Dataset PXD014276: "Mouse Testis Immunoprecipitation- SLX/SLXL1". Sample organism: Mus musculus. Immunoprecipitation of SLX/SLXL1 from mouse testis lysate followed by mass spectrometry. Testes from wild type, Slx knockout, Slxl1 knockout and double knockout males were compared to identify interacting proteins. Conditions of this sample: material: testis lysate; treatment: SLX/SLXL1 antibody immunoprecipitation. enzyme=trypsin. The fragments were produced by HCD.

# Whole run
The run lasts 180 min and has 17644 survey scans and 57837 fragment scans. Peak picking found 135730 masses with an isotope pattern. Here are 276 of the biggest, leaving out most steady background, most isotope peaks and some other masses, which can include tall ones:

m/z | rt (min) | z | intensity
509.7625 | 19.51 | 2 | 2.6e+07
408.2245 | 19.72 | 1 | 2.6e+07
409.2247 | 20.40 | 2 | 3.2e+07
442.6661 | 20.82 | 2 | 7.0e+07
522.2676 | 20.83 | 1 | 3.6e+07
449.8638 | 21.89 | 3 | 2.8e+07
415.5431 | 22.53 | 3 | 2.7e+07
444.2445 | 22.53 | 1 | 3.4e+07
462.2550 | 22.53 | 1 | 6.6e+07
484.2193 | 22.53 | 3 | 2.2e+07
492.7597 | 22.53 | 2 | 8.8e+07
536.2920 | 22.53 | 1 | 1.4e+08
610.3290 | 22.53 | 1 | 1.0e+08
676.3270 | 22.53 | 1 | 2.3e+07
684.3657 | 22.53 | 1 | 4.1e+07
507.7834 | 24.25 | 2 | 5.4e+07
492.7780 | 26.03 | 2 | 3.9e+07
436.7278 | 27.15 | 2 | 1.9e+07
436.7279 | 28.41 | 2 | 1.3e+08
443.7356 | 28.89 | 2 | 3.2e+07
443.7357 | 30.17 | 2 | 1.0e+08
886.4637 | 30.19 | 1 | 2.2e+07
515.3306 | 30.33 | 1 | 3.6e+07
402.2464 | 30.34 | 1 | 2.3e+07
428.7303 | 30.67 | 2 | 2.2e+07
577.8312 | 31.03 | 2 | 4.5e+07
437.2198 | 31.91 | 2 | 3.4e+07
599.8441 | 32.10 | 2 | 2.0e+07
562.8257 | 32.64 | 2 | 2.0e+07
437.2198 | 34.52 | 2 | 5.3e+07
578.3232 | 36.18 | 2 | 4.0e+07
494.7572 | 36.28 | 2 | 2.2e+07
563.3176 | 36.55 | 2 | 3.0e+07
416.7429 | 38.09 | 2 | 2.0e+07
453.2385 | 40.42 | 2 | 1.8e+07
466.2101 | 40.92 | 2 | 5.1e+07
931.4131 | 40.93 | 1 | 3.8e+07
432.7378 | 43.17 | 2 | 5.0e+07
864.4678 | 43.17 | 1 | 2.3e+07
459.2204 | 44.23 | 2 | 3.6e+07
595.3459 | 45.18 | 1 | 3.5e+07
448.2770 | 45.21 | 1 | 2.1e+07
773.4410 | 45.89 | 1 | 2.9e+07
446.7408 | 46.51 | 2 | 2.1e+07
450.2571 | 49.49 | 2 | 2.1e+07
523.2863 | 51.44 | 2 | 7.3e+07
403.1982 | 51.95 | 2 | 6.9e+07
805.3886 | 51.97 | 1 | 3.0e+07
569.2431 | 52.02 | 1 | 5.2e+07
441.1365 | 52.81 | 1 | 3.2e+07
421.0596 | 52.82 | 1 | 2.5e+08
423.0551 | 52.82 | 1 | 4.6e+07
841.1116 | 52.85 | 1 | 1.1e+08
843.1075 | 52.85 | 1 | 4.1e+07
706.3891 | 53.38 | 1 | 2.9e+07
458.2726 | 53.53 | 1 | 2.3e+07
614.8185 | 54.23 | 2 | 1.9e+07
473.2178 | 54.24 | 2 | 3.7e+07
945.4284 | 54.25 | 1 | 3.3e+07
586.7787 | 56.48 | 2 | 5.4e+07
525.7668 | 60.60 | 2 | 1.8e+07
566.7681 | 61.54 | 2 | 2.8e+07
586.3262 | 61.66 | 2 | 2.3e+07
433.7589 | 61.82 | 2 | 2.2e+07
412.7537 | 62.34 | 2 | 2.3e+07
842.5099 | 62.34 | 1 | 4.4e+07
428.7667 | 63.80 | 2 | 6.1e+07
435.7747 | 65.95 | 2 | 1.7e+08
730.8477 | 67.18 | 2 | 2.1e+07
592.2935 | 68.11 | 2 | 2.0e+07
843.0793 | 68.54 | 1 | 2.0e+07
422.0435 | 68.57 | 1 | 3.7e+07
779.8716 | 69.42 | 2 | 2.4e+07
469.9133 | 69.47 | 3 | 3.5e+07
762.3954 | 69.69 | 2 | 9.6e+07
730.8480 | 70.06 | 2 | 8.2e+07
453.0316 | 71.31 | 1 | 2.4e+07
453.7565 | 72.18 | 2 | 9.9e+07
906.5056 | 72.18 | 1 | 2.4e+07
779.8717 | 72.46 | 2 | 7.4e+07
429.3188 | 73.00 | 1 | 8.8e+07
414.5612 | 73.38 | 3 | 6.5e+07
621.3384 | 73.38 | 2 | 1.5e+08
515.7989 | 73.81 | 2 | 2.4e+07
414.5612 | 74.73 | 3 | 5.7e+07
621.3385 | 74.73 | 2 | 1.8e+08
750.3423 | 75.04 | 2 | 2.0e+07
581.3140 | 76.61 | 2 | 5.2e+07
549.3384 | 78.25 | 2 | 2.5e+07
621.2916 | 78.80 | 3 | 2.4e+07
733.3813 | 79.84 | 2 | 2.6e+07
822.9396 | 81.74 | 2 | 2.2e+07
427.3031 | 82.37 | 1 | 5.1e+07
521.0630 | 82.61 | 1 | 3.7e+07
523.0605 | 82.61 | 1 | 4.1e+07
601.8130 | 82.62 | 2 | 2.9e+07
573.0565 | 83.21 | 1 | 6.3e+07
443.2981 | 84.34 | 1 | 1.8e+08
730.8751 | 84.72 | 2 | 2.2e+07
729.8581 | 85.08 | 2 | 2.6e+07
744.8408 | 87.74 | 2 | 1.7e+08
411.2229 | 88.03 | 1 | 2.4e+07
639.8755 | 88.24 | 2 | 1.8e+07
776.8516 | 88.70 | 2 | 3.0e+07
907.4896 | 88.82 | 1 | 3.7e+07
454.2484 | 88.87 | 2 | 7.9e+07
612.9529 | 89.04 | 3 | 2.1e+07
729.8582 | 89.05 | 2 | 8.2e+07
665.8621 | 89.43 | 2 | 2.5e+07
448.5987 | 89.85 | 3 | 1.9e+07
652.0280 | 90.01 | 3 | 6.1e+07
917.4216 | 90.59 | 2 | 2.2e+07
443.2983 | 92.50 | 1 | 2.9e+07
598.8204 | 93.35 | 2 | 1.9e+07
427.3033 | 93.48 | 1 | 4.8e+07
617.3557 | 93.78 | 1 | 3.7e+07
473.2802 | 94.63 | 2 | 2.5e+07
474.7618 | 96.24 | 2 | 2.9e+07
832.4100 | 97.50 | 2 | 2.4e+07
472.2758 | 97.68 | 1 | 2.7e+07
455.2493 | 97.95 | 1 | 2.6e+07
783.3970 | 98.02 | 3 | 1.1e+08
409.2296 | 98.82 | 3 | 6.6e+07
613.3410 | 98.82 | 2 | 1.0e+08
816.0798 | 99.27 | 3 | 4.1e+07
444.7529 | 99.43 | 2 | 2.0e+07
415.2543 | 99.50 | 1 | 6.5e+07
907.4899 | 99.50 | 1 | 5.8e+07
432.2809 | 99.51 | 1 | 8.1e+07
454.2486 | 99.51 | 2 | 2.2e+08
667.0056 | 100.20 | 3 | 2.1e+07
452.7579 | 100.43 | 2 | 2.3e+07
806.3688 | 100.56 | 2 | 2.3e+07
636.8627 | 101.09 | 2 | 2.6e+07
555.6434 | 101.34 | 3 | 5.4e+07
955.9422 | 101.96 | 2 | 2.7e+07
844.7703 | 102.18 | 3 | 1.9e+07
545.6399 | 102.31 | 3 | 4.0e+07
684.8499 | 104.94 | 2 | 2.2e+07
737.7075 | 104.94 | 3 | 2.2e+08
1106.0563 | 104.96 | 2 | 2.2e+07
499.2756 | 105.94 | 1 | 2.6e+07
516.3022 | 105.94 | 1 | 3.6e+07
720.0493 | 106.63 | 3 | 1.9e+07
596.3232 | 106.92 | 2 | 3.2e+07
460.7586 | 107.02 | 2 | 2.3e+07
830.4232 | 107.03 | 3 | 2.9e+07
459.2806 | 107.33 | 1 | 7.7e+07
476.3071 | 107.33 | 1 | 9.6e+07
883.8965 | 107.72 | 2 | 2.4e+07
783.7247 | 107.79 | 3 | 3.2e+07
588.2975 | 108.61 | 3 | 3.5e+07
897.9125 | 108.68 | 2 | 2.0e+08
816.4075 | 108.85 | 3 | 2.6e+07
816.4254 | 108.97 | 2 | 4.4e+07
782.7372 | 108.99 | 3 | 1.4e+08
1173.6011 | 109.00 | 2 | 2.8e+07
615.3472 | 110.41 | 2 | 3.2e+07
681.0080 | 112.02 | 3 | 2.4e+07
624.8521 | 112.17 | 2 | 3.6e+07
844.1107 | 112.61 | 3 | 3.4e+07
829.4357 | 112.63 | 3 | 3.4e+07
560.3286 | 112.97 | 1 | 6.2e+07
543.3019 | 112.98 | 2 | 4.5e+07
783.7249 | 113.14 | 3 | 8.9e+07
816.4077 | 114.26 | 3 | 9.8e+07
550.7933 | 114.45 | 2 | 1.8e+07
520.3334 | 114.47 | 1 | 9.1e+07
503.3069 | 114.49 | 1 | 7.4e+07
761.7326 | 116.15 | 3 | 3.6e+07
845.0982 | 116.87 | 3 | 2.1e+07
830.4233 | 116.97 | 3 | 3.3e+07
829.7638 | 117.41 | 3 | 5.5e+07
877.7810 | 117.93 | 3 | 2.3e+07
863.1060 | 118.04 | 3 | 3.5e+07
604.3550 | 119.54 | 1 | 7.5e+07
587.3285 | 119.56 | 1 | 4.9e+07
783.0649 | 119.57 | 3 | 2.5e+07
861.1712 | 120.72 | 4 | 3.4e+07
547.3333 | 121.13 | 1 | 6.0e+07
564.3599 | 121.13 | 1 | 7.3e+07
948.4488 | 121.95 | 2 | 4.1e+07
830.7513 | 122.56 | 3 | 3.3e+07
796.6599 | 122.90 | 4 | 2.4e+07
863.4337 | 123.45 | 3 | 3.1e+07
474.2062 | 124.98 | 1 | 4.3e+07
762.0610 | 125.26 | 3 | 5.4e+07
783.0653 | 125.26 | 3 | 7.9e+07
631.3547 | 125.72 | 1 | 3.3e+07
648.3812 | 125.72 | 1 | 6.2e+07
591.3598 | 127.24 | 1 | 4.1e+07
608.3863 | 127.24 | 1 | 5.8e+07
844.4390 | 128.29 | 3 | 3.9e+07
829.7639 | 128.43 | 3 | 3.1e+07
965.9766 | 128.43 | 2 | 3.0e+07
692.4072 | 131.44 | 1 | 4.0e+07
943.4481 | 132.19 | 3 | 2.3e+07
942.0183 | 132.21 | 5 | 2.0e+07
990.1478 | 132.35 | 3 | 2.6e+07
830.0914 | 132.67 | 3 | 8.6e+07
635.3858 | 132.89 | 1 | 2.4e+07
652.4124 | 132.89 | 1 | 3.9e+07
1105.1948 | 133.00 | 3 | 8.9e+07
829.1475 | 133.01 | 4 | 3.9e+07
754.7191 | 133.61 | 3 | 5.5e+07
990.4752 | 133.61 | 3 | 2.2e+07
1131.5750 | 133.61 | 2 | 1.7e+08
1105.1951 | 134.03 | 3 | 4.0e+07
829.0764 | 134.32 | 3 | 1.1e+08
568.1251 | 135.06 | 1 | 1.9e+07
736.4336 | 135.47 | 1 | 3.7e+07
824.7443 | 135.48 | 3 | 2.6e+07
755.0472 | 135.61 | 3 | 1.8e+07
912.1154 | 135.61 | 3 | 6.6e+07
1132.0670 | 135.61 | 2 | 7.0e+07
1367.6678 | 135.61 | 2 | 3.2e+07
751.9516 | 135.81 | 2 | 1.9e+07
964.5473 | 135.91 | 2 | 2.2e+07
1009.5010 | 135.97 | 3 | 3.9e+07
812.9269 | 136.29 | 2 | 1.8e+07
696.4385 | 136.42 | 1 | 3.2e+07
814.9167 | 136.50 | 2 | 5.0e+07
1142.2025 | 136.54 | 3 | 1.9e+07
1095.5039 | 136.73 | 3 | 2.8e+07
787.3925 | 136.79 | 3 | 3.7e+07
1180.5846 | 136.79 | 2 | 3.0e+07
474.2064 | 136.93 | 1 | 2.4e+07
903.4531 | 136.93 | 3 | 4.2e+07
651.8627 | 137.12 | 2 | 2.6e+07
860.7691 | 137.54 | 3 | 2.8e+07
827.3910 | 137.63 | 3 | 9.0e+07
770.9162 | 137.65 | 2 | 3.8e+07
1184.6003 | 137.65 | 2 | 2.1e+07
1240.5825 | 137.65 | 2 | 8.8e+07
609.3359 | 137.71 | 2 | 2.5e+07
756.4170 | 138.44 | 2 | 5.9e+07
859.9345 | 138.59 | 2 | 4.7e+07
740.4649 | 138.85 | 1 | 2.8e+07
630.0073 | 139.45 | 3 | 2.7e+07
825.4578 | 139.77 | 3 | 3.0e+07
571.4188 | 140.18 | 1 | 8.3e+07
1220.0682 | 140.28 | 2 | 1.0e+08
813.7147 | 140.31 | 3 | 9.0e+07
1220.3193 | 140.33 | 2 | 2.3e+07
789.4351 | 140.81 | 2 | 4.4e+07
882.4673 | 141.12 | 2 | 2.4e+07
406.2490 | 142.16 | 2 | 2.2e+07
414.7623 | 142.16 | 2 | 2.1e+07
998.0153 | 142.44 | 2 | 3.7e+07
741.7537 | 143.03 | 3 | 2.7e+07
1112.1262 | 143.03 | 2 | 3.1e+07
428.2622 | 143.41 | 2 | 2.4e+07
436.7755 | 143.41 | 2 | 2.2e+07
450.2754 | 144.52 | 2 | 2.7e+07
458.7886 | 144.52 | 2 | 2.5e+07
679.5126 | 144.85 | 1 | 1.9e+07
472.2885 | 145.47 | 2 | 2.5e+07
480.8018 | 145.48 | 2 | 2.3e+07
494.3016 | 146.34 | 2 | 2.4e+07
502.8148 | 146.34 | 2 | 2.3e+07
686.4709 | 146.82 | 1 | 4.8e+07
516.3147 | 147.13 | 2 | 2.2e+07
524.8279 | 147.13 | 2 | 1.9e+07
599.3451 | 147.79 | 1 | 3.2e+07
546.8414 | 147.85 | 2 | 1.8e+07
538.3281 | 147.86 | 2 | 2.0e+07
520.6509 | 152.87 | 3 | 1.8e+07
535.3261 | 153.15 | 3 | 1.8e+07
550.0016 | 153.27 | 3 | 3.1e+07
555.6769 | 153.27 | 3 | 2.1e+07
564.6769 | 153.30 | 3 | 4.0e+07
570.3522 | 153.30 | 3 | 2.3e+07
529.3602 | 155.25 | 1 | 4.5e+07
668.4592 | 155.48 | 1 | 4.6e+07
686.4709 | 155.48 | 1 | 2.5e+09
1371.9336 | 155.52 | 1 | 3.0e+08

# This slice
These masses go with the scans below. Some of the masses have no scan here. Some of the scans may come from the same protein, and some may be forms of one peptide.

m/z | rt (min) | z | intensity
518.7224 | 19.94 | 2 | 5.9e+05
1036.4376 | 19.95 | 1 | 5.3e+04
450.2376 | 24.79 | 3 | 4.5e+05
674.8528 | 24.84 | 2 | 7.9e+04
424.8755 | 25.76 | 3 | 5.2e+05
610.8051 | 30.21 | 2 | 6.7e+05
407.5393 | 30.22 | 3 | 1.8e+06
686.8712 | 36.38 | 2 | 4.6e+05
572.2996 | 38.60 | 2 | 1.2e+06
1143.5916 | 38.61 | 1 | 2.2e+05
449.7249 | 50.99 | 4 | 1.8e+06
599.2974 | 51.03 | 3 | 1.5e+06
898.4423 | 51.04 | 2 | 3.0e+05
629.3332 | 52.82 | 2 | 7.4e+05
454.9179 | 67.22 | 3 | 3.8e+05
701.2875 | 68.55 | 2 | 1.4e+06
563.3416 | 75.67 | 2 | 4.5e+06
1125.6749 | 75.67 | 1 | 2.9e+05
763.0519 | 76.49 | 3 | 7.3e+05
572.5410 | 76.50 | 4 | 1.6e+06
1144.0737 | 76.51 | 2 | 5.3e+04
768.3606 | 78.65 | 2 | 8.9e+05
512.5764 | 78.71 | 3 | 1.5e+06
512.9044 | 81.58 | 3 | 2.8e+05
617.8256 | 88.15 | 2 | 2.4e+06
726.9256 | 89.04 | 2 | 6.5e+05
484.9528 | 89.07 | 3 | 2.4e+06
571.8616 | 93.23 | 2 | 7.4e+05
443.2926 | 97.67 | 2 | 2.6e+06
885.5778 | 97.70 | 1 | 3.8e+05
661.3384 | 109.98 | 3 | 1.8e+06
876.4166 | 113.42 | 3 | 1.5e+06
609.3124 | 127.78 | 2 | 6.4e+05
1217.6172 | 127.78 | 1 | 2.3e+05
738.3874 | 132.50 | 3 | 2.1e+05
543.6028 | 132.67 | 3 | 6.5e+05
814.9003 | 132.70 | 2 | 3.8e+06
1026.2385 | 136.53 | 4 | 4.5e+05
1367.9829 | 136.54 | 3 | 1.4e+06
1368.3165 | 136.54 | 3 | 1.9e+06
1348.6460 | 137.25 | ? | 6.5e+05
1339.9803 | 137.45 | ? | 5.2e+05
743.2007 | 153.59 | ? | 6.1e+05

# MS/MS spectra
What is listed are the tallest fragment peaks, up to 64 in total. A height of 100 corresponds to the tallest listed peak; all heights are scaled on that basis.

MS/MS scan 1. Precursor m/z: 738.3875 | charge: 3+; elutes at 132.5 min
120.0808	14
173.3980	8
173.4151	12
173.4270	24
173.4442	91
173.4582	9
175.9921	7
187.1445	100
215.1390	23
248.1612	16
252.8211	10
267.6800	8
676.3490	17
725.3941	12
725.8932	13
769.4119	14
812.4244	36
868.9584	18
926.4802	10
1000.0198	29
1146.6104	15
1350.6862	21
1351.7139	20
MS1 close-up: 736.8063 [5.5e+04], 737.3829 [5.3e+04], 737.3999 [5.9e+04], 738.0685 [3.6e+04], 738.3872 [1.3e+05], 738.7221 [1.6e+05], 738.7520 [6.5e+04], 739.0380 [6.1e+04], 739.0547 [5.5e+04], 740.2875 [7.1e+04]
Sequences that fit:
1. TIFDLSSVGFQGSDRLELTK - 0.90
Peak labels: a2 at 187.1445, y15(2+) at 812.4244, y18(2+) at 1000.0198, b2 at 215.1390, y12 at 1350.6862, y16(2+) at 868.9584, y2 at 248.1612, y10 at 1146.6104, immonium F at 120.0808, y13(2+) isotope at 725.8932, y13(2+) at 725.3941, y17(2+) at 926.4802

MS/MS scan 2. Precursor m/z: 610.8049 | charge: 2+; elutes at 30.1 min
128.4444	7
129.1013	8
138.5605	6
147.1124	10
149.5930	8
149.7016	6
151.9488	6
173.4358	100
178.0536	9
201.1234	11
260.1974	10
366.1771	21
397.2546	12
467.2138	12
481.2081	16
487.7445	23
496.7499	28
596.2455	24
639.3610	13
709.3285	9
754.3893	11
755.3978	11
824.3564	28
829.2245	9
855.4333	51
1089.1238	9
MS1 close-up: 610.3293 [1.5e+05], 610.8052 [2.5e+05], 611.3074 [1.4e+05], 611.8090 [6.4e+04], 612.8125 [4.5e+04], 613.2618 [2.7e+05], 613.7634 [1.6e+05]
Sequences that fit:
1. DLHTDNQHLK - 0.99
Peak labels: y7 at 855.4333, b7 at 824.3564, y8(2+) at 496.7499, y8-H2O(2+) at 487.7445, b3 at 366.1771, b8(2+) at 481.2081, y5 at 639.3610, y3 at 397.2546, y6 at 754.3893, a2 at 201.1234, y2 at 260.1974, y1 at 147.1124, y1-H2O at 129.1013

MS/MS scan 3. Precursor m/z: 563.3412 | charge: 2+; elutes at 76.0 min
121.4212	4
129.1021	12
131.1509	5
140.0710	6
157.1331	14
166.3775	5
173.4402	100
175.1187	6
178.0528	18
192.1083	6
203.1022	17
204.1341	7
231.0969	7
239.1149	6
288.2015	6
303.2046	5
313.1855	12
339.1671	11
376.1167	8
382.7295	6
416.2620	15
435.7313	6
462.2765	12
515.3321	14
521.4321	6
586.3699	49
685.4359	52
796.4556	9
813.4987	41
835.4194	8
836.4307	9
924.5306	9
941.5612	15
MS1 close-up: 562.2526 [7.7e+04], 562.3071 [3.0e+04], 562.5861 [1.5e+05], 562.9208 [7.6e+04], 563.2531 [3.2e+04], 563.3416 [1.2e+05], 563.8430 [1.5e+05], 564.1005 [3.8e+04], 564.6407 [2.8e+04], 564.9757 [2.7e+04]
Sequences that fit:
1. ALQQVAVQLR - 0.99
Peak labels: y6 at 685.4359, y5 at 586.3699, y7 at 813.4987, y3 at 416.2620, y8 at 941.5612, y4 at 515.3321, a2 at 157.1331, b3 at 313.1855, y7-NH3 at 796.4556, y8-NH3 at 924.5306, y2 at 288.2015, y1 at 175.1187

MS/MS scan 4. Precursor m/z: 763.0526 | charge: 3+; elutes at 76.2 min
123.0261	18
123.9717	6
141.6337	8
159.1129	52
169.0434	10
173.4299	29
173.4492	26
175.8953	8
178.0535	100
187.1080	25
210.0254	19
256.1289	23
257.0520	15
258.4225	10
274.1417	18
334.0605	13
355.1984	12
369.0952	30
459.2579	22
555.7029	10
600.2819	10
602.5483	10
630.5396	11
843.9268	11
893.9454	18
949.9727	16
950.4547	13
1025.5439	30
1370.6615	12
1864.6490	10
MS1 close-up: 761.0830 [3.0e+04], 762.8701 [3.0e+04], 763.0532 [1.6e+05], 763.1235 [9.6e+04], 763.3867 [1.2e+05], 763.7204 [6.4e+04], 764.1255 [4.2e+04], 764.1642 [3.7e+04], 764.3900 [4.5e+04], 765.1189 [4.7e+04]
Sequences that fit:
1. SVSVQTMAIEDTPHGFKPQSK - 0.90
Peak labels: a2 at 159.1129, y9 at 1025.5439, b2 at 187.1080, b3-H2O at 256.1289, y4 at 459.2579, b3 at 274.1417, y16(2+) at 893.9454, y12 at 1370.6615, b4-H2O at 355.1984

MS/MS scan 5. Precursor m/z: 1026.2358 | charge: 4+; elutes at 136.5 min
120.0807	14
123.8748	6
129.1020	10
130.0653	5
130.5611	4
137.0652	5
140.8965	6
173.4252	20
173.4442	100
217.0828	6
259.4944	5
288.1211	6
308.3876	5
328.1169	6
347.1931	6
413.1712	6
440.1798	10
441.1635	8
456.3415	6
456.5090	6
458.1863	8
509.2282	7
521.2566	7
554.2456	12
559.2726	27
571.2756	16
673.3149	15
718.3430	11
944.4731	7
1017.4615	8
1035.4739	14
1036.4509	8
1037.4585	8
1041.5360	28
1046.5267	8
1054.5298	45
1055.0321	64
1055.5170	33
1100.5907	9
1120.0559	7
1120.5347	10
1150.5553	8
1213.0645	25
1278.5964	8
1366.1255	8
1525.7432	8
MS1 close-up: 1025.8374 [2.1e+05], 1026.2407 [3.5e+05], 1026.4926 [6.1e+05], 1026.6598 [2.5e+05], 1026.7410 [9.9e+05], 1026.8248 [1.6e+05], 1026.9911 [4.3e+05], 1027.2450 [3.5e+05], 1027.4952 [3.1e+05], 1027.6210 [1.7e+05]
Sequences that fit:
1. QEEAIFSTELESEALGEMPGQQATHLSFPSAINPDAEK - 0.90
Peak labels: y20(2+) isotope at 1055.0321, y20(2+) at 1054.5298, y10 at 1041.5360, y5 at 559.2726, y23(2+) at 1213.0645, b5 at 571.2756, y6 at 673.3149, b9 at 1035.4739, immonium F at 120.0807, b5-NH3 at 554.2456, b6 at 718.3430, y1-H2O at 129.1020, b4-H2O at 440.1798, b9-H2O at 1017.4615, b4-NH3 at 441.1635, y14 at 1525.7432, b4 at 458.1863, y9 at 944.4731, y21(2+) at 1120.0559, y10(2+) at 521.2566, y3 at 347.1931, int SEA at 288.1211, int ES at 217.0828

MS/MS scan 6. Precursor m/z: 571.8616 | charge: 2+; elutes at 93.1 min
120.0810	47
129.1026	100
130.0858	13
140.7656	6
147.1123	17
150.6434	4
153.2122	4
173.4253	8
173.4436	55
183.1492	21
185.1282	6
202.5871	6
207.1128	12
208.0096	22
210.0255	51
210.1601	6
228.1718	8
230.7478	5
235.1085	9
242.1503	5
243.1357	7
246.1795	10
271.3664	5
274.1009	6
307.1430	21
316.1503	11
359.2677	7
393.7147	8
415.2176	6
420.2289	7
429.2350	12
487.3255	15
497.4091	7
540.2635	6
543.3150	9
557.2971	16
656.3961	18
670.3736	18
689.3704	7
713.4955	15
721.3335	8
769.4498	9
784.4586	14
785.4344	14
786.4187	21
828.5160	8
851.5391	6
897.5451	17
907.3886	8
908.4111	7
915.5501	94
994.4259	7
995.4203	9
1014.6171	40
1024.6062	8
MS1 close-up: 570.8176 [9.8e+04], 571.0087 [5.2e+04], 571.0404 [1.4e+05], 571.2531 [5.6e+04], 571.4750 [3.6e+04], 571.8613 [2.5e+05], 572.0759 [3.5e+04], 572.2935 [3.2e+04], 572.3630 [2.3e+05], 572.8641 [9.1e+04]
Sequences that fit:
1. KVSDLIQLVK - 0.99
Peak labels: y1-H2O at 129.1026, y8 at 915.5501, y9 at 1014.6171, b6 at 656.3961, b8 at 897.5451, y1 at 147.1123, y4 at 487.3255, y6 at 713.4955, b7 at 784.4586, y1-NH3 at 130.0858, int SDLI at 429.2350, int SDL at 316.1503, y2 at 246.1795, b5 at 543.3150, y7 at 828.5160, b2 at 228.1718, y3 at 359.2677, int VSDL at 415.2176, b2-H2O at 210.1601

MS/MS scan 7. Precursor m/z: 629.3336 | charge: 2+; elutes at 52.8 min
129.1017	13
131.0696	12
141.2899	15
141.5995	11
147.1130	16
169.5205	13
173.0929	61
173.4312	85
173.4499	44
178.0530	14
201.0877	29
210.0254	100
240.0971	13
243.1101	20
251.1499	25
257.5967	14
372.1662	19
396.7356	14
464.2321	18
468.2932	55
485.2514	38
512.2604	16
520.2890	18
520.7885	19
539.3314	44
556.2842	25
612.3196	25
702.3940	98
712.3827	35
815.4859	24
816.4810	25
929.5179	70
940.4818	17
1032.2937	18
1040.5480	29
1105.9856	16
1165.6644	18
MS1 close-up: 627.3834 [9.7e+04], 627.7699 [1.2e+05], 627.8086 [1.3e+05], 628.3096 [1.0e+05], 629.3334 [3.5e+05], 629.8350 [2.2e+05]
Sequences that fit:
1. AEQNIYAHLAK - 0.99
Peak labels: y6 at 702.3940, y8 at 929.5179, a2 at 173.0929, y4 at 468.2932, y5 at 539.3314, int IYAH at 485.2514, b2 at 201.0877, y9-NH3 at 1040.5480, b10(2+) at 556.2842, int HL at 251.1499, y7 at 815.4859, int QN at 243.1101, int YAH at 372.1662, y1 at 147.1130, y1-H2O at 129.1017

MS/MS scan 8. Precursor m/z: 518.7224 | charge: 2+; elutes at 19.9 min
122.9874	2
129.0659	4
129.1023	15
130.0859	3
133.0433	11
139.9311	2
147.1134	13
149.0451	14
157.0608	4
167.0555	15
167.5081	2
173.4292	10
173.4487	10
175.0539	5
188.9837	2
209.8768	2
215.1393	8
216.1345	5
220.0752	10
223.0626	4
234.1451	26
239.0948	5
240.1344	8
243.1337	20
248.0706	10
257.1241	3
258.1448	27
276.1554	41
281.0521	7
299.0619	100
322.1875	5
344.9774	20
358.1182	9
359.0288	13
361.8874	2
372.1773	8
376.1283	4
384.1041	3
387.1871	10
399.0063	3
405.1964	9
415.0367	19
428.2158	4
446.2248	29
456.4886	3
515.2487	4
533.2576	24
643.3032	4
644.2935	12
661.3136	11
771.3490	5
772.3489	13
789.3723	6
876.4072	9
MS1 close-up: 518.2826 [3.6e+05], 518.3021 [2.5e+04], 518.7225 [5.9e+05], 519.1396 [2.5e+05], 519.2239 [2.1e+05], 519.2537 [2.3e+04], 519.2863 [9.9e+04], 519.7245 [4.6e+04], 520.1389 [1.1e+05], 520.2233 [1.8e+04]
Sequences that fit:
1. C[Carbamidomethyl]SQQSPDSK - 0.99
Peak labels: y4 at 446.2248, y2 at 234.1451, y5 at 533.2576, y1-H2O at 129.1023, y1 at 147.1134, y7-NH3 at 772.3489, y6-NH3 at 644.2935, a1 at 133.0433, y6 at 661.3136, b2 at 248.0706, a2 at 220.0752, b3-H2O at 358.1182, y8 at 876.4072, y7 at 789.3723, y2-H2O at 216.1345, b3 at 376.1283, y5-H2O at 515.2487, y4-H2O at 428.2158, y6-H2O at 643.3032, y1-NH3 at 130.0859

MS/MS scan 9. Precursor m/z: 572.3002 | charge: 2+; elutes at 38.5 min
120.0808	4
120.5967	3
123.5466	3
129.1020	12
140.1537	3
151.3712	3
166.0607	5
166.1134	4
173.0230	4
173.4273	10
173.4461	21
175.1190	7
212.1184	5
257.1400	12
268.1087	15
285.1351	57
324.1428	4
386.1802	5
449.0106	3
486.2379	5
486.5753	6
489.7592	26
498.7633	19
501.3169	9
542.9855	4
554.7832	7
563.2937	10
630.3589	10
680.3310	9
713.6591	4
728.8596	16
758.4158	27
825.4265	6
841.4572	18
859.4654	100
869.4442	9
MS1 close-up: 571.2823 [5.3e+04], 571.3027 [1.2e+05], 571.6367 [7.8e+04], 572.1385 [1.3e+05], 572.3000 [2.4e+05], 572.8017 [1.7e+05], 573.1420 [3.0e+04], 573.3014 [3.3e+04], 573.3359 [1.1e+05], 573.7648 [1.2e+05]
Sequences that fit:
1. FHTQEQVVR - 0.99
Peak labels: y7 at 859.4654, b2 at 285.1351, y6 at 758.4158, y8-H2O(2+) at 489.7592, y8(2+) at 498.7633, y7-H2O at 841.4572, a2 at 257.1400, y5 at 630.3589, p-H2O(2+) at 563.2937, y4 at 501.3169, y1 at 175.1190, b3 at 386.1802, immonium F at 120.0808

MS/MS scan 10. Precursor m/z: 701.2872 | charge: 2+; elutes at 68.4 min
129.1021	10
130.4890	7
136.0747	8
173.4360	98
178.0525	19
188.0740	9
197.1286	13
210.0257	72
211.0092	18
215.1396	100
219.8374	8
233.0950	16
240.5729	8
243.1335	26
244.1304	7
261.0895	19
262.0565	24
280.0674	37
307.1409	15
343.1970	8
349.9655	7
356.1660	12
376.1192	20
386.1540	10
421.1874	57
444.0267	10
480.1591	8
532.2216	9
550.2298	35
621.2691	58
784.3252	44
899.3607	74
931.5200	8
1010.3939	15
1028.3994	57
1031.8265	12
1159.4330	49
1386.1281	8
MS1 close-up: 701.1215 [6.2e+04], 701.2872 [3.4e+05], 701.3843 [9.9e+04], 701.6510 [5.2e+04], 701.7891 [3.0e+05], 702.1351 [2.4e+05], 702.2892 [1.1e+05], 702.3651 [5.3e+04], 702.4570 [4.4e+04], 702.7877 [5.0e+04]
Sequences that fit:
1. EIMEDYAEGGC[Carbamidomethyl]K - 0.99
Peak labels: a2 at 215.1396, y8 at 899.3607, y6 at 621.2691, y4 at 421.1874, y9 at 1028.3994, y10 at 1159.4330, y7 at 784.3252, y5 at 550.2298, b2 at 243.1335, int MED at 376.1192, int ME at 261.0895, int ME-CO at 233.0950, y2 at 307.1409, y9-H2O at 1010.3939, b3-H2O at 356.1660, y1-H2O at 129.1021, y5-H2O at 532.2216, immonium Y at 136.0747

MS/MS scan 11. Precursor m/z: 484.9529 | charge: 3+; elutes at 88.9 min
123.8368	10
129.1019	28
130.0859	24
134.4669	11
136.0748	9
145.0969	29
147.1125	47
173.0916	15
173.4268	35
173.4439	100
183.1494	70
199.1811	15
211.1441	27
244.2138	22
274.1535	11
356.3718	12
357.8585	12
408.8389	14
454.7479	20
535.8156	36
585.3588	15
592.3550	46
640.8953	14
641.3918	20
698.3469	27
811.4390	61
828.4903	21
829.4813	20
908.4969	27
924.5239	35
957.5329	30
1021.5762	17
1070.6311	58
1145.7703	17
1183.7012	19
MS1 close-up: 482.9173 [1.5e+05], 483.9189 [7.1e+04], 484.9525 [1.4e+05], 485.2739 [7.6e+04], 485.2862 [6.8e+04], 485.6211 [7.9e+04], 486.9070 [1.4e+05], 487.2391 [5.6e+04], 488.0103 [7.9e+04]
Sequences that fit:
1. ATPLLESRPDLLK - 0.99
Peak labels: y1 at 147.1125, y10(2+) at 592.3550, y9(2+) at 535.8156, y8 at 957.5329, a2 at 145.0969, y1-H2O at 129.1019, y1-NH3 at 130.0859, y7 at 828.4903, y10 at 1183.7012, y5 at 585.3588, b2 at 173.0916

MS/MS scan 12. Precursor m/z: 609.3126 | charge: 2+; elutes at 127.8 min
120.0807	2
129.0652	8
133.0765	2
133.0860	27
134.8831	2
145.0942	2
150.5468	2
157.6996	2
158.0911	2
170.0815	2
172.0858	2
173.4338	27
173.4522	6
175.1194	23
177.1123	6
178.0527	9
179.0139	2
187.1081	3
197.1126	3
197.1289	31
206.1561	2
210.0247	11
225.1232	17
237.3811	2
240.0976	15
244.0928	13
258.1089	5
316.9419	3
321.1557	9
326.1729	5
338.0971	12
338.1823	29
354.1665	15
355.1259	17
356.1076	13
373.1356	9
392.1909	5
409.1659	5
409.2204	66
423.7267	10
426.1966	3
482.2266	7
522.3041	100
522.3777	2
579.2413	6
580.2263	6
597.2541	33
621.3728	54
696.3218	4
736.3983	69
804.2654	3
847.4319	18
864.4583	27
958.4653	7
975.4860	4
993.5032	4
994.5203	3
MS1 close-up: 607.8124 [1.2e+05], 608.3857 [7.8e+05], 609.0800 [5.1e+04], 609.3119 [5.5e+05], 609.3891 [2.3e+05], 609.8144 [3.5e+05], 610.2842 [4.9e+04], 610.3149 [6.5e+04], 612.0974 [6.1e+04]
Sequences that fit:
1. [Gln->pyro-Glu]-QLEQDVLAYR - 0.99
Peak labels: y4 at 522.3041, y6 at 736.3983, y3 at 409.2204, y5 at 621.3728, b5 at 597.2541, a2 at 197.1289, y2 at 338.1823, y7 at 864.4583, y1 at 175.1194, y7-NH3 at 847.4319, b2 at 225.1232, int EQD-H2O at 355.1259, int EQ-H2O at 240.0976, b3 at 354.1665, int QD at 244.0928, y7-H2O(2+) at 423.7267, int EQD at 373.1356, y2-NH3 at 321.1557, b4 at 482.2266, b5-NH3 at 580.2263, b5-H2O at 579.2413, int EQ at 258.1089, y3-NH3 at 392.1909, a3 at 326.1729, y8-H2O at 975.4860, b6 at 696.3218, y8 at 993.5032, y1-NH3 at 158.0911

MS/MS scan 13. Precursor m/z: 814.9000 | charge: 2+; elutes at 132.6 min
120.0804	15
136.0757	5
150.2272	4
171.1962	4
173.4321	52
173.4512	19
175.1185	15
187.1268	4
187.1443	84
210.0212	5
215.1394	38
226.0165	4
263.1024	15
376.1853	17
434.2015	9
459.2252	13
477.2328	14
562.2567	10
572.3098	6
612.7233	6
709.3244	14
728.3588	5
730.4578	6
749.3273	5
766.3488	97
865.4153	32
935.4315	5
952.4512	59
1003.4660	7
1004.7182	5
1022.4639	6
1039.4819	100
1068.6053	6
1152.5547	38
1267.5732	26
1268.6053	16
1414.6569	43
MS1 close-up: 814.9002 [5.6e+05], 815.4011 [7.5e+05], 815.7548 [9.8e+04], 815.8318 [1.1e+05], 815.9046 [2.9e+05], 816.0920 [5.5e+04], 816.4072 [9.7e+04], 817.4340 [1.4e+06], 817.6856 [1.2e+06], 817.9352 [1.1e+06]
Against scan 1, this peptide measures about 584.36 Da lighter. Recurring here: scan 1's b2. Moved by the same mass: scan 1's y10 to 562.2567 (y5 here), y12 to 766.3488 (y7 here).
Sequences that fit:
1. TIFDLSSVGFQGSDR - 0.99
Peak labels: y10 at 1039.4819, y7 at 766.3488, a2 at 187.1443, y9 at 952.4512, y13 at 1414.6569, b2 at 215.1394, y11 at 1152.5547, y8 at 865.4153, y12 at 1267.5732, int IFD at 376.1853, int FD at 263.1024, y1 at 175.1185, immonium F at 120.0804, b4 at 477.2328, y6 at 709.3244, b4-H2O at 459.2252, y5 at 562.2567, y4 at 434.2015, b5-H2O at 572.3098, y10-NH3 at 1022.4639, y9-NH3 at 935.4315, y7-NH3 at 749.3273

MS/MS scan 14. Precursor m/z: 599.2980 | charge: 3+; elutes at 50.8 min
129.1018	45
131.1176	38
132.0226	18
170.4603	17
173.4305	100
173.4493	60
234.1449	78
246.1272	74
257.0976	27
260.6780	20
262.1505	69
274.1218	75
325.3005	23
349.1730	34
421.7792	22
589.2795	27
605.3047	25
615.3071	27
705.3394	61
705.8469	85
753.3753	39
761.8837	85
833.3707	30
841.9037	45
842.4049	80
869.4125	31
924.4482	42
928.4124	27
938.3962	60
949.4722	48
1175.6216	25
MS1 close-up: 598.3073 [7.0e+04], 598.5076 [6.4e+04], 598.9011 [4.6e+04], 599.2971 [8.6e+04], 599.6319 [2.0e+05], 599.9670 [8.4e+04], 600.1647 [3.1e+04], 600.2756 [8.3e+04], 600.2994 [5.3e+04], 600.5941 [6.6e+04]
Sequences that fit:
1. IC[Carbamidomethyl]LAEQGRPGDHLDSK - 0.90
Peak labels: y13(2+) isotope at 705.8469, y14(2+) at 761.8837, y15(2+) isotope at 842.4049, y2 at 234.1449, b2 at 274.1218, a2 at 246.1272, y13(2+) at 705.3394, y1-H2O at 129.1018, y15(2+) at 841.9037, y14-NH3(2+) at 753.3753, y3 at 349.1730, y15-NH3(2+) at 833.3707, y11(2+) at 605.3047

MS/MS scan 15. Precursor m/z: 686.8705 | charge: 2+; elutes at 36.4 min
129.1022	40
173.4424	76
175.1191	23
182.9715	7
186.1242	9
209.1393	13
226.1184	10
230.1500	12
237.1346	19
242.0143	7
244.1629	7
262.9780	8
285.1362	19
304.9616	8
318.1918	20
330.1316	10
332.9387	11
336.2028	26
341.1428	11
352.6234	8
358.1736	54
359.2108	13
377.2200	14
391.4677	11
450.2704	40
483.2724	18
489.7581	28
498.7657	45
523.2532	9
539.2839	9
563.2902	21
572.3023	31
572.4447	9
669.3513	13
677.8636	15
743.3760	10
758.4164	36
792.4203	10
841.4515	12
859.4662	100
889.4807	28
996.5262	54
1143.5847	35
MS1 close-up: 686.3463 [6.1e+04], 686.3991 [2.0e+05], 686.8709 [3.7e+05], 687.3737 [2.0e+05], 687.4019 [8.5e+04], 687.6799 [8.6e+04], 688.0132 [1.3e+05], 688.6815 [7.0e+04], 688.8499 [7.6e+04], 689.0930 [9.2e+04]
Relative to scan 9, the neutral mass is about 229.14 Da heavier. Shared peaks include that scan's y1, y6, y7 and y8(2+).
Sequences that fit:
1. TKFHTQEQVVR - 0.99
Peak labels: y7 at 859.4662, y8 at 996.5262, y8(2+) at 498.7657, y6 at 758.4164, y9 at 1143.5847, y9(2+) at 572.3023, y8-H2O(2+) at 489.7581, y1 at 175.1191, y9-H2O(2+) at 563.2902, int FH at 285.1362, p-H2O(2+) at 677.8636, b3 at 377.2200, b3-H2O at 359.2108, b2 at 230.1500, y7-H2O at 841.4515, b6 at 743.3760

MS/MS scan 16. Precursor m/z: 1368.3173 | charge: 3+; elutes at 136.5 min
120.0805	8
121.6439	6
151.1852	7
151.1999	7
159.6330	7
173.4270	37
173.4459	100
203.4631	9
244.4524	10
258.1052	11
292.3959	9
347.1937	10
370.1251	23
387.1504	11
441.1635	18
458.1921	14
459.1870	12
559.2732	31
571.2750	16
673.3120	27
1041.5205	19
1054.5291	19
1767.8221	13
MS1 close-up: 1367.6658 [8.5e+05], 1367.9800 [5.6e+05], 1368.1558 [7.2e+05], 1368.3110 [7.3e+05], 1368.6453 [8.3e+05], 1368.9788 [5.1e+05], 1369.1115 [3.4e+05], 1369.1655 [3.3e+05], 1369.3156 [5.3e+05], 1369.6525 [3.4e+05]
Sequences that fit:
1. QEEAIFSTELESEALGEMPGQQATHLSFPSAINPDAEK as its M+1 isotope - 0.60
Peak labels: y5 at 559.2732, y6 at 673.3120, b3-NH3 at 370.1251, y10 at 1041.5205, y20(2+) at 1054.5291, b4-NH3 at 441.1635, b5 at 571.2750, b4 at 458.1921, b3 at 387.1504, b2 at 258.1052, y3 at 347.1937, immonium F at 120.0805

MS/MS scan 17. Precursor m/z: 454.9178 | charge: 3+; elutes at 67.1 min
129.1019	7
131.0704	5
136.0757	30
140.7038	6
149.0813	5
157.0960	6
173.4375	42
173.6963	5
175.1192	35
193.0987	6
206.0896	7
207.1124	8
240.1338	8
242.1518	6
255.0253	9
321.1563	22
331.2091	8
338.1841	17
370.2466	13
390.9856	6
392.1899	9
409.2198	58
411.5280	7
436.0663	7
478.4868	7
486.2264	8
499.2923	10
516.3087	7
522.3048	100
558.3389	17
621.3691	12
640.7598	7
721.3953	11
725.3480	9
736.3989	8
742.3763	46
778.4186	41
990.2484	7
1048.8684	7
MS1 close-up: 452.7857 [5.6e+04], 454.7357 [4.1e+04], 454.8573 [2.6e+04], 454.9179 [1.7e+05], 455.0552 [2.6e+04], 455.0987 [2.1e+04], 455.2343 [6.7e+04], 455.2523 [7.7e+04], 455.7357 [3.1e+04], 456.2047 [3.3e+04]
Relative to scan 12, the neutral mass is about 145.12 Da heavier. Recurring here: that scan's y1, y2, y3, y4, y5 and y6. Shifted by that mass: that scan's b2 to 370.2466 (b3 here), b3 to 499.2923 (b4 here), b5 to 742.3763 (b6 here).
Sequences that fit:
1. KQLEQDVLAYR - 0.99
Peak labels: y4 at 522.3048, y3 at 409.2198, b6 at 742.3763, y1 at 175.1192, immonium Y at 136.0757, y2-NH3 at 321.1563, y2 at 338.1841, b3 at 370.2466, y5 at 621.3691, b4 at 499.2923, b6-NH3 at 725.3480, y3-NH3 at 392.1899, y6 at 736.3989, b2-NH3 at 240.1338, int QL at 242.1518

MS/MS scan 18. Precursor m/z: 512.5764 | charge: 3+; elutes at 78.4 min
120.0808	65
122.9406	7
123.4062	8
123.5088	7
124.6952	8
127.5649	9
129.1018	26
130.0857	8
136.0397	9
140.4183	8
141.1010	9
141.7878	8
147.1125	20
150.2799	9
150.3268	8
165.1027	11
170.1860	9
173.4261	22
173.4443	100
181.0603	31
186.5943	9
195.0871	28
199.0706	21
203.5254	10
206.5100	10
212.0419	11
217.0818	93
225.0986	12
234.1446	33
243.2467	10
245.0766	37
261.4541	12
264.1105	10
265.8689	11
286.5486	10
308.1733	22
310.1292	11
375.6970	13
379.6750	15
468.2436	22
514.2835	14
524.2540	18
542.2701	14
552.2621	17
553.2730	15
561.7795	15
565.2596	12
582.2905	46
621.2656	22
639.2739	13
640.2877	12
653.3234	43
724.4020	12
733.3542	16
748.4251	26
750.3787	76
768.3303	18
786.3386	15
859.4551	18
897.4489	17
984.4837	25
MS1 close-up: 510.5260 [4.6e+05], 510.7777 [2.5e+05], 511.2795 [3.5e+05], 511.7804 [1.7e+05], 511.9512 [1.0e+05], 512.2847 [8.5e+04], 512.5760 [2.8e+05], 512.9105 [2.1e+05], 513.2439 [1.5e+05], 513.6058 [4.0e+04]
Sequences that fit:
1. DELGHSFPANSFSK - 0.99
Peak labels: a2 at 217.0818, y7 at 750.3787, immonium F at 120.0808, y5 at 582.2905, y6 at 653.3234, b2 at 245.0766, y2 at 234.1446, int GH at 195.0871, y1-H2O at 129.1018, y9 at 984.4837, int LGH at 308.1733, y4 at 468.2436, b6-H2O at 621.2656, y1 at 147.1125, b7-H2O at 768.3303, y10-H2O(2+) at 552.2621, y8 at 897.4489, y7-NH3 at 733.3542, b7 at 786.3386, y7(2+) at 375.6970, b6 at 639.2739, int HS at 225.0986, y5-NH3 at 565.2596, y1-NH3 at 130.0857

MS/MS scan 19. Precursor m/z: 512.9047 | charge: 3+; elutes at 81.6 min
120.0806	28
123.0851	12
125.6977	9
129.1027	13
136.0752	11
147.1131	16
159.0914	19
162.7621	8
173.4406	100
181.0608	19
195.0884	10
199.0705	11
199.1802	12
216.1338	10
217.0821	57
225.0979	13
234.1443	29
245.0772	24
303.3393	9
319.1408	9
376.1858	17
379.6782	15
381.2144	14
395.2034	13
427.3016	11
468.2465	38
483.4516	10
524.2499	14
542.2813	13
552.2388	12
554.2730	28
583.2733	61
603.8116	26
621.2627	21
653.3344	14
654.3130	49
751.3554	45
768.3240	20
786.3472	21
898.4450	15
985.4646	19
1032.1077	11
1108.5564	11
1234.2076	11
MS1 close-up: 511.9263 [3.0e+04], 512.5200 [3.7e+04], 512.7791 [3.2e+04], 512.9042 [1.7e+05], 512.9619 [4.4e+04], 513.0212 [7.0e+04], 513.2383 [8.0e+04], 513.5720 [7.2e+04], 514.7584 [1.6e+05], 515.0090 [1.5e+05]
Relative to scan 18, this peptide measures about 0.98 Da heavier. The peaks in common include that scan's b2, b7, y1, y2 and y4. Shifted by that mass, divided by the ion's charge: scan 18's y5 to 583.2733, y6 to 654.3130, y7(2+) to 376.1858, y9 to 985.4646.
Sequences that fit:
1. DELGHSFPAN[Deamidated]SFSK - 0.99
Peak labels: y5 at 583.2733, a2 at 217.0821, y6 at 654.3130, y4 at 468.2465, y2 at 234.1443, immonium F at 120.0806, b2 at 245.0772, b6-H2O at 621.2627, b7 at 786.3472, y9 at 985.4646, y7(2+) at 376.1858, y1 at 147.1131, a5 at 524.2499, y3 at 381.2144, int HS at 225.0979, int LGHS at 395.2034, y1-H2O at 129.1027, b5 at 552.2388, y2-H2O at 216.1338, int GH at 195.0884

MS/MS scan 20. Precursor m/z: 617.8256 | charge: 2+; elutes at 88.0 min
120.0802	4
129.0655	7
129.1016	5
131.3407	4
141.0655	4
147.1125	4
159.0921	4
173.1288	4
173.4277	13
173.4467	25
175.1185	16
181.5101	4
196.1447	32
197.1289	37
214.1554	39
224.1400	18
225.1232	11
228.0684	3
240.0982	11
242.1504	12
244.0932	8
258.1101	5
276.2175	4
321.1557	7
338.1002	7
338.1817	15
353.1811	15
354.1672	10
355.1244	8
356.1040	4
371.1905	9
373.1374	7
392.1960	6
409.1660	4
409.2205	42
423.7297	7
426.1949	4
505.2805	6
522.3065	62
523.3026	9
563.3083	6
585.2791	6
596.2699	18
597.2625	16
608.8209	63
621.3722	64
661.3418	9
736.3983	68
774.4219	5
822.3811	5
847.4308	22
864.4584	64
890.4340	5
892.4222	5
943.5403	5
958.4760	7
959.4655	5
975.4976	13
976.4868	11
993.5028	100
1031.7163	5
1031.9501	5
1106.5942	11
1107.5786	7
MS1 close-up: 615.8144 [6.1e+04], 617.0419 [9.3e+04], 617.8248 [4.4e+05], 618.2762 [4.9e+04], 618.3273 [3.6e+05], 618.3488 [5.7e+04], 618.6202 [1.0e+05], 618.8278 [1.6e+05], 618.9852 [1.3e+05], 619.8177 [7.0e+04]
Compared with scan 12, the neutral mass is about 17.03 Da heavier. Recurring here: scan 12's y1, y2, y3, y4, y5, y6, y7 and y8. Moved by the same mass: scan 12's b2 to 242.1504, b3 to 371.1905.
Sequences that fit:
1. QLEQDVLAYR - 0.99
Peak labels: y8 at 993.5028, y6 at 736.3983, y5 at 621.3722, y7 at 864.4584, p-H2O(2+) at 608.8209, y4 at 522.3065, y3 at 409.2205, a2 at 214.1554, y7-NH3 at 847.4308, b2-H2O at 224.1400, b5-H2O at 596.2699, y1 at 175.1185, y2 at 338.1817, b3-H2O at 353.1811, y8-H2O at 975.4976, b2 at 242.1504, b2-NH3 at 225.1232, int EQ-H2O at 240.0982, y9 at 1106.5942, b3-NH3 at 354.1672, b3 at 371.1905, int EQD-H2O at 355.1244, int QD at 244.0932, int EQD at 373.1374, y7-H2O(2+) at 423.7297, y2-NH3 at 321.1557, y3-NH3 at 392.1960, y4-NH3 at 505.2805, int EQ at 258.1101

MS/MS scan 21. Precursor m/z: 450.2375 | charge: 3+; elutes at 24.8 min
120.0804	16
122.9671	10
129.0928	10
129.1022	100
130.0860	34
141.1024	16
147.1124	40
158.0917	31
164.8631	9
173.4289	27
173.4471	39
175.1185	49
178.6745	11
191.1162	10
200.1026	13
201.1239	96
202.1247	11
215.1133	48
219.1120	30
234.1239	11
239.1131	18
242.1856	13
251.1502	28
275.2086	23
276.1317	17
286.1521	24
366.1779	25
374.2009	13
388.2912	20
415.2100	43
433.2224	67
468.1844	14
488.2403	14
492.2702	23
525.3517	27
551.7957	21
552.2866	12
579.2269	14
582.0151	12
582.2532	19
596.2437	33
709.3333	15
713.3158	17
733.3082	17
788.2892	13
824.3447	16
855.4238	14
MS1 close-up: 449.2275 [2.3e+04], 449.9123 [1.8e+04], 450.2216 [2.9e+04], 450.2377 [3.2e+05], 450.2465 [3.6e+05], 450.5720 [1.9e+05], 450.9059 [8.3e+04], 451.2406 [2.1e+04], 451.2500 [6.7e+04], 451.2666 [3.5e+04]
Compared with scan 2, this peptide measures about 128.10 Da heavier. The peaks in common include scan 2's b3, b7 and y1. Moved by the same mass: scan 2's y2 to 388.2912 (y3 here), y3 to 525.3517 (y4 here).
Sequences that fit:
1. DLHTDNQHLKK - 0.99
Peak labels: y1-H2O at 129.1022, a2 at 201.1239, y1 at 147.1124, y1-NH3 at 130.0860, y4 at 525.3517, b3 at 366.1779, y8(2+) at 492.2702, y2 at 275.2086, y9-H2O(2+) at 551.7957, y3 at 388.2912, b5 at 582.2532, b7 at 824.3447, int HTDN at 468.1844, y9(3+) at 374.2009, y9-NH3(2+) at 552.2866, a2 isotope at 202.1247

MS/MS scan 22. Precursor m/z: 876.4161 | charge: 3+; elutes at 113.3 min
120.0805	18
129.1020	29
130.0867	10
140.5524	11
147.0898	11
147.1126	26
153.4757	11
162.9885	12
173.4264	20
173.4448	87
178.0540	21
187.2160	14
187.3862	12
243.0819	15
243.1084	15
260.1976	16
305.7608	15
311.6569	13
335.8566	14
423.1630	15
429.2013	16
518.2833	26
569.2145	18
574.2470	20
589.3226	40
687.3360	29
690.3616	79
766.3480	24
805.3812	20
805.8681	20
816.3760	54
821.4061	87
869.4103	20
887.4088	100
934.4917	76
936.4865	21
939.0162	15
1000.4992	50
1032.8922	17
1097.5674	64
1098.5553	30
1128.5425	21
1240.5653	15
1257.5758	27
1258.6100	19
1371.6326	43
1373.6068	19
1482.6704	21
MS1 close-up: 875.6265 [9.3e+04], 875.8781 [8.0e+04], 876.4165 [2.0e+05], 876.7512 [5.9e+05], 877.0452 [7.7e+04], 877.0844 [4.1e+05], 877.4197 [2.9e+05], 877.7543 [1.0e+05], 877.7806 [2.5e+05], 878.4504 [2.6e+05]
Sequences that fit:
1. SNEKDLEAIQQNC[Carbamidomethyl]YLMTAEELK - 0.99
Peak labels: b8 at 887.4088, y7 at 821.4061, y6 at 690.3616, y8 at 934.4917, y9 at 1097.5674, b7 at 816.3760, b9 at 1000.4992, y11 at 1371.6326, y5 at 589.3226, b6 at 687.3360, y1-H2O at 129.1020, y10 at 1257.5758, y4 at 518.2833, y1 at 147.1126, b10 at 1128.5425, y12-NH3 at 1482.6704, y13-H2O(2+) at 805.3812, b8-H2O at 869.4103, b5 at 574.2470, y13-NH3(2+) at 805.8681, int DLEA at 429.2013, y2 at 260.1976, y10-NH3 at 1240.5653, int QN at 243.1084, y1-NH3 at 130.0867

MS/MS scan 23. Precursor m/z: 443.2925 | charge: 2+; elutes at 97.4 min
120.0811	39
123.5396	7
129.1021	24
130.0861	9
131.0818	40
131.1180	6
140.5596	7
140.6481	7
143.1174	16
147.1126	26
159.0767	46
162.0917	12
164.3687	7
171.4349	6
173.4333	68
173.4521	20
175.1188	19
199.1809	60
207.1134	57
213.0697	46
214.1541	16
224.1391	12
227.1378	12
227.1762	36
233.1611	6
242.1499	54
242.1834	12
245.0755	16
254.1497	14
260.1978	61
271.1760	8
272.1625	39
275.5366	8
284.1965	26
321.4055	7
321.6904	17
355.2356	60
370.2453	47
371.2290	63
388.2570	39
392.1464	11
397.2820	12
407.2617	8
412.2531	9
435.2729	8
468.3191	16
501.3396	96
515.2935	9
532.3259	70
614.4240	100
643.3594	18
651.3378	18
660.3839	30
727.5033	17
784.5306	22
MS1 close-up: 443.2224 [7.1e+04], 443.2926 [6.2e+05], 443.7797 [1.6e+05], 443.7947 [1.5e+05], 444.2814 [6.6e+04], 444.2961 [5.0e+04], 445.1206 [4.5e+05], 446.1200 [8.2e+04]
Sequences that fit:
1. TGLLIQLK - 0.99
Peak labels: y5 at 614.4240, y4 at 501.3396, y3-NH3 at 371.2290, y2 at 260.1978, int LIQ at 355.2356, y3-H2O at 370.2453, b2 at 159.0767, a2 at 131.0818, y3 at 388.2570, b3 at 272.1625, int GLL at 284.1965, y1 at 147.1126, y1-H2O at 129.1021, y7 at 784.5306, y6 at 727.5033, int LLIQ at 468.3191, b3-H2O at 254.1497, int GLLI at 397.2820, y1-NH3 at 130.0861

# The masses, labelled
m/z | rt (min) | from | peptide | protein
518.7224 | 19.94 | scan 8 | C[Carbamidomethyl]SQQSPDSK | Cdk5rap2
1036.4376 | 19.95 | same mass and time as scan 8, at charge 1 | C[Carbamidomethyl]SQQSPDSK | Cdk5rap2
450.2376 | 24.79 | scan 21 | DLHTDNQHLKK | Cdk5rap2
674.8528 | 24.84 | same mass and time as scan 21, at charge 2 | DLHTDNQHLKK | Cdk5rap2
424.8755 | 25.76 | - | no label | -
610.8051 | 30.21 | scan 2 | DLHTDNQHLK | Cdk5rap2
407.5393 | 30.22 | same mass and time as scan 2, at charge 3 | DLHTDNQHLK | Cdk5rap2
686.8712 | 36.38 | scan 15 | TKFHTQEQVVR | Cdk5rap2
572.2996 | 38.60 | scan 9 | FHTQEQVVR | Cdk5rap2
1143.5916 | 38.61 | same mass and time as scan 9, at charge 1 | FHTQEQVVR | Cdk5rap2
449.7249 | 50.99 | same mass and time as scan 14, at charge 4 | IC[Carbamidomethyl]LAEQGRPGDHLDSK | Cdk5rap2
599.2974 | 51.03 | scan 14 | IC[Carbamidomethyl]LAEQGRPGDHLDSK | Cdk5rap2
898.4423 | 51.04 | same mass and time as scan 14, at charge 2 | IC[Carbamidomethyl]LAEQGRPGDHLDSK | Cdk5rap2
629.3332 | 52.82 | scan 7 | AEQNIYAHLAK | Cdk5rap2
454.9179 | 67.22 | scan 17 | KQLEQDVLAYR | Cdk5rap2
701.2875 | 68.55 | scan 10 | EIMEDYAEGGC[Carbamidomethyl]K | Cdk5rap2
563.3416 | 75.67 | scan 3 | ALQQVAVQLR | Cdk5rap2
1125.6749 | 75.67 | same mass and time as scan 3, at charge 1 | ALQQVAVQLR | Cdk5rap2
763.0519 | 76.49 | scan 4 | SVSVQTMAIEDTPHGFKPQSK | Cdk5rap2
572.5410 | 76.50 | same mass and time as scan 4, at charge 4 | SVSVQTMAIEDTPHGFKPQSK | Cdk5rap2
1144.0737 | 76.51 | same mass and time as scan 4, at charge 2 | SVSVQTMAIEDTPHGFKPQSK | Cdk5rap2
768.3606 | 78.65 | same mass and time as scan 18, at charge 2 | DELGHSFPANSFSK | Cdk5rap2
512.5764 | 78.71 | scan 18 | DELGHSFPANSFSK | Cdk5rap2
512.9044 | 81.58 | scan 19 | DELGHSFPAN[Deamidated]SFSK | Cdk5rap2
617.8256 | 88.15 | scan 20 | QLEQDVLAYR | Cdk5rap2
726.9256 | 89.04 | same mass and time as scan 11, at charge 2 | ATPLLESRPDLLK | Cdk5rap2
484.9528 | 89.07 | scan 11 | ATPLLESRPDLLK | Cdk5rap2
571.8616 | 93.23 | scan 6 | KVSDLIQLVK | Cdk5rap2
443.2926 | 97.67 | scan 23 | TGLLIQLK | Cdk5rap2
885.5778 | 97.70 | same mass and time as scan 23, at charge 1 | TGLLIQLK | Cdk5rap2
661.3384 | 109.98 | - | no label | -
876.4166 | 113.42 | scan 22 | SNEKDLEAIQQNC[Carbamidomethyl]YLMTAEELK | Cdk5rap2
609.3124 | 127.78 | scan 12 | [Gln->pyro-Glu]-QLEQDVLAYR | Cdk5rap2
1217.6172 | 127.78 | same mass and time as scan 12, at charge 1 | [Gln->pyro-Glu]-QLEQDVLAYR | Cdk5rap2
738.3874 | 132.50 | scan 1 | TIFDLSSVGFQGSDRLELTK | Cdk5rap2
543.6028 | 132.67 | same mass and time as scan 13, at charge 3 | TIFDLSSVGFQGSDR | Cdk5rap2
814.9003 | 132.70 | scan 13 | TIFDLSSVGFQGSDR | Cdk5rap2
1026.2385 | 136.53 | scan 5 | QEEAIFSTELESEALGEMPGQQATHLSFPSAINPDAEK | Cdk5rap2
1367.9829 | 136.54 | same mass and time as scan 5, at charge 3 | QEEAIFSTELESEALGEMPGQQATHLSFPSAINPDAEK | Cdk5rap2
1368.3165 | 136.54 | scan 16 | QEEAIFSTELESEALGEMPGQQATHLSFPSAINPDAEK as its M+1 isotope (uncertain) | Cdk5rap2, if the peptide is right
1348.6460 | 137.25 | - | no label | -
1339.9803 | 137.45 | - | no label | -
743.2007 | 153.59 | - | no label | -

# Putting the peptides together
- Scans 1, 2, 3, 4, 5, 6, 7, 8, 9, 10, 11, 12, 13, 14, 15, 17, 18, 19, 20, 21, 22 and 23: 20 peptides of CDK5 regulatory subunit-associated protein 2 (Cdk5rap2, Q8K389). These scans cover residues 468-478, 494-515, 526-534, 555-565, 587-597, 651-691, 726-737, 781-793, 803-818, 822-845, 871-891 and 899-944 of its 1822 residues. Scan 16 may belong here too.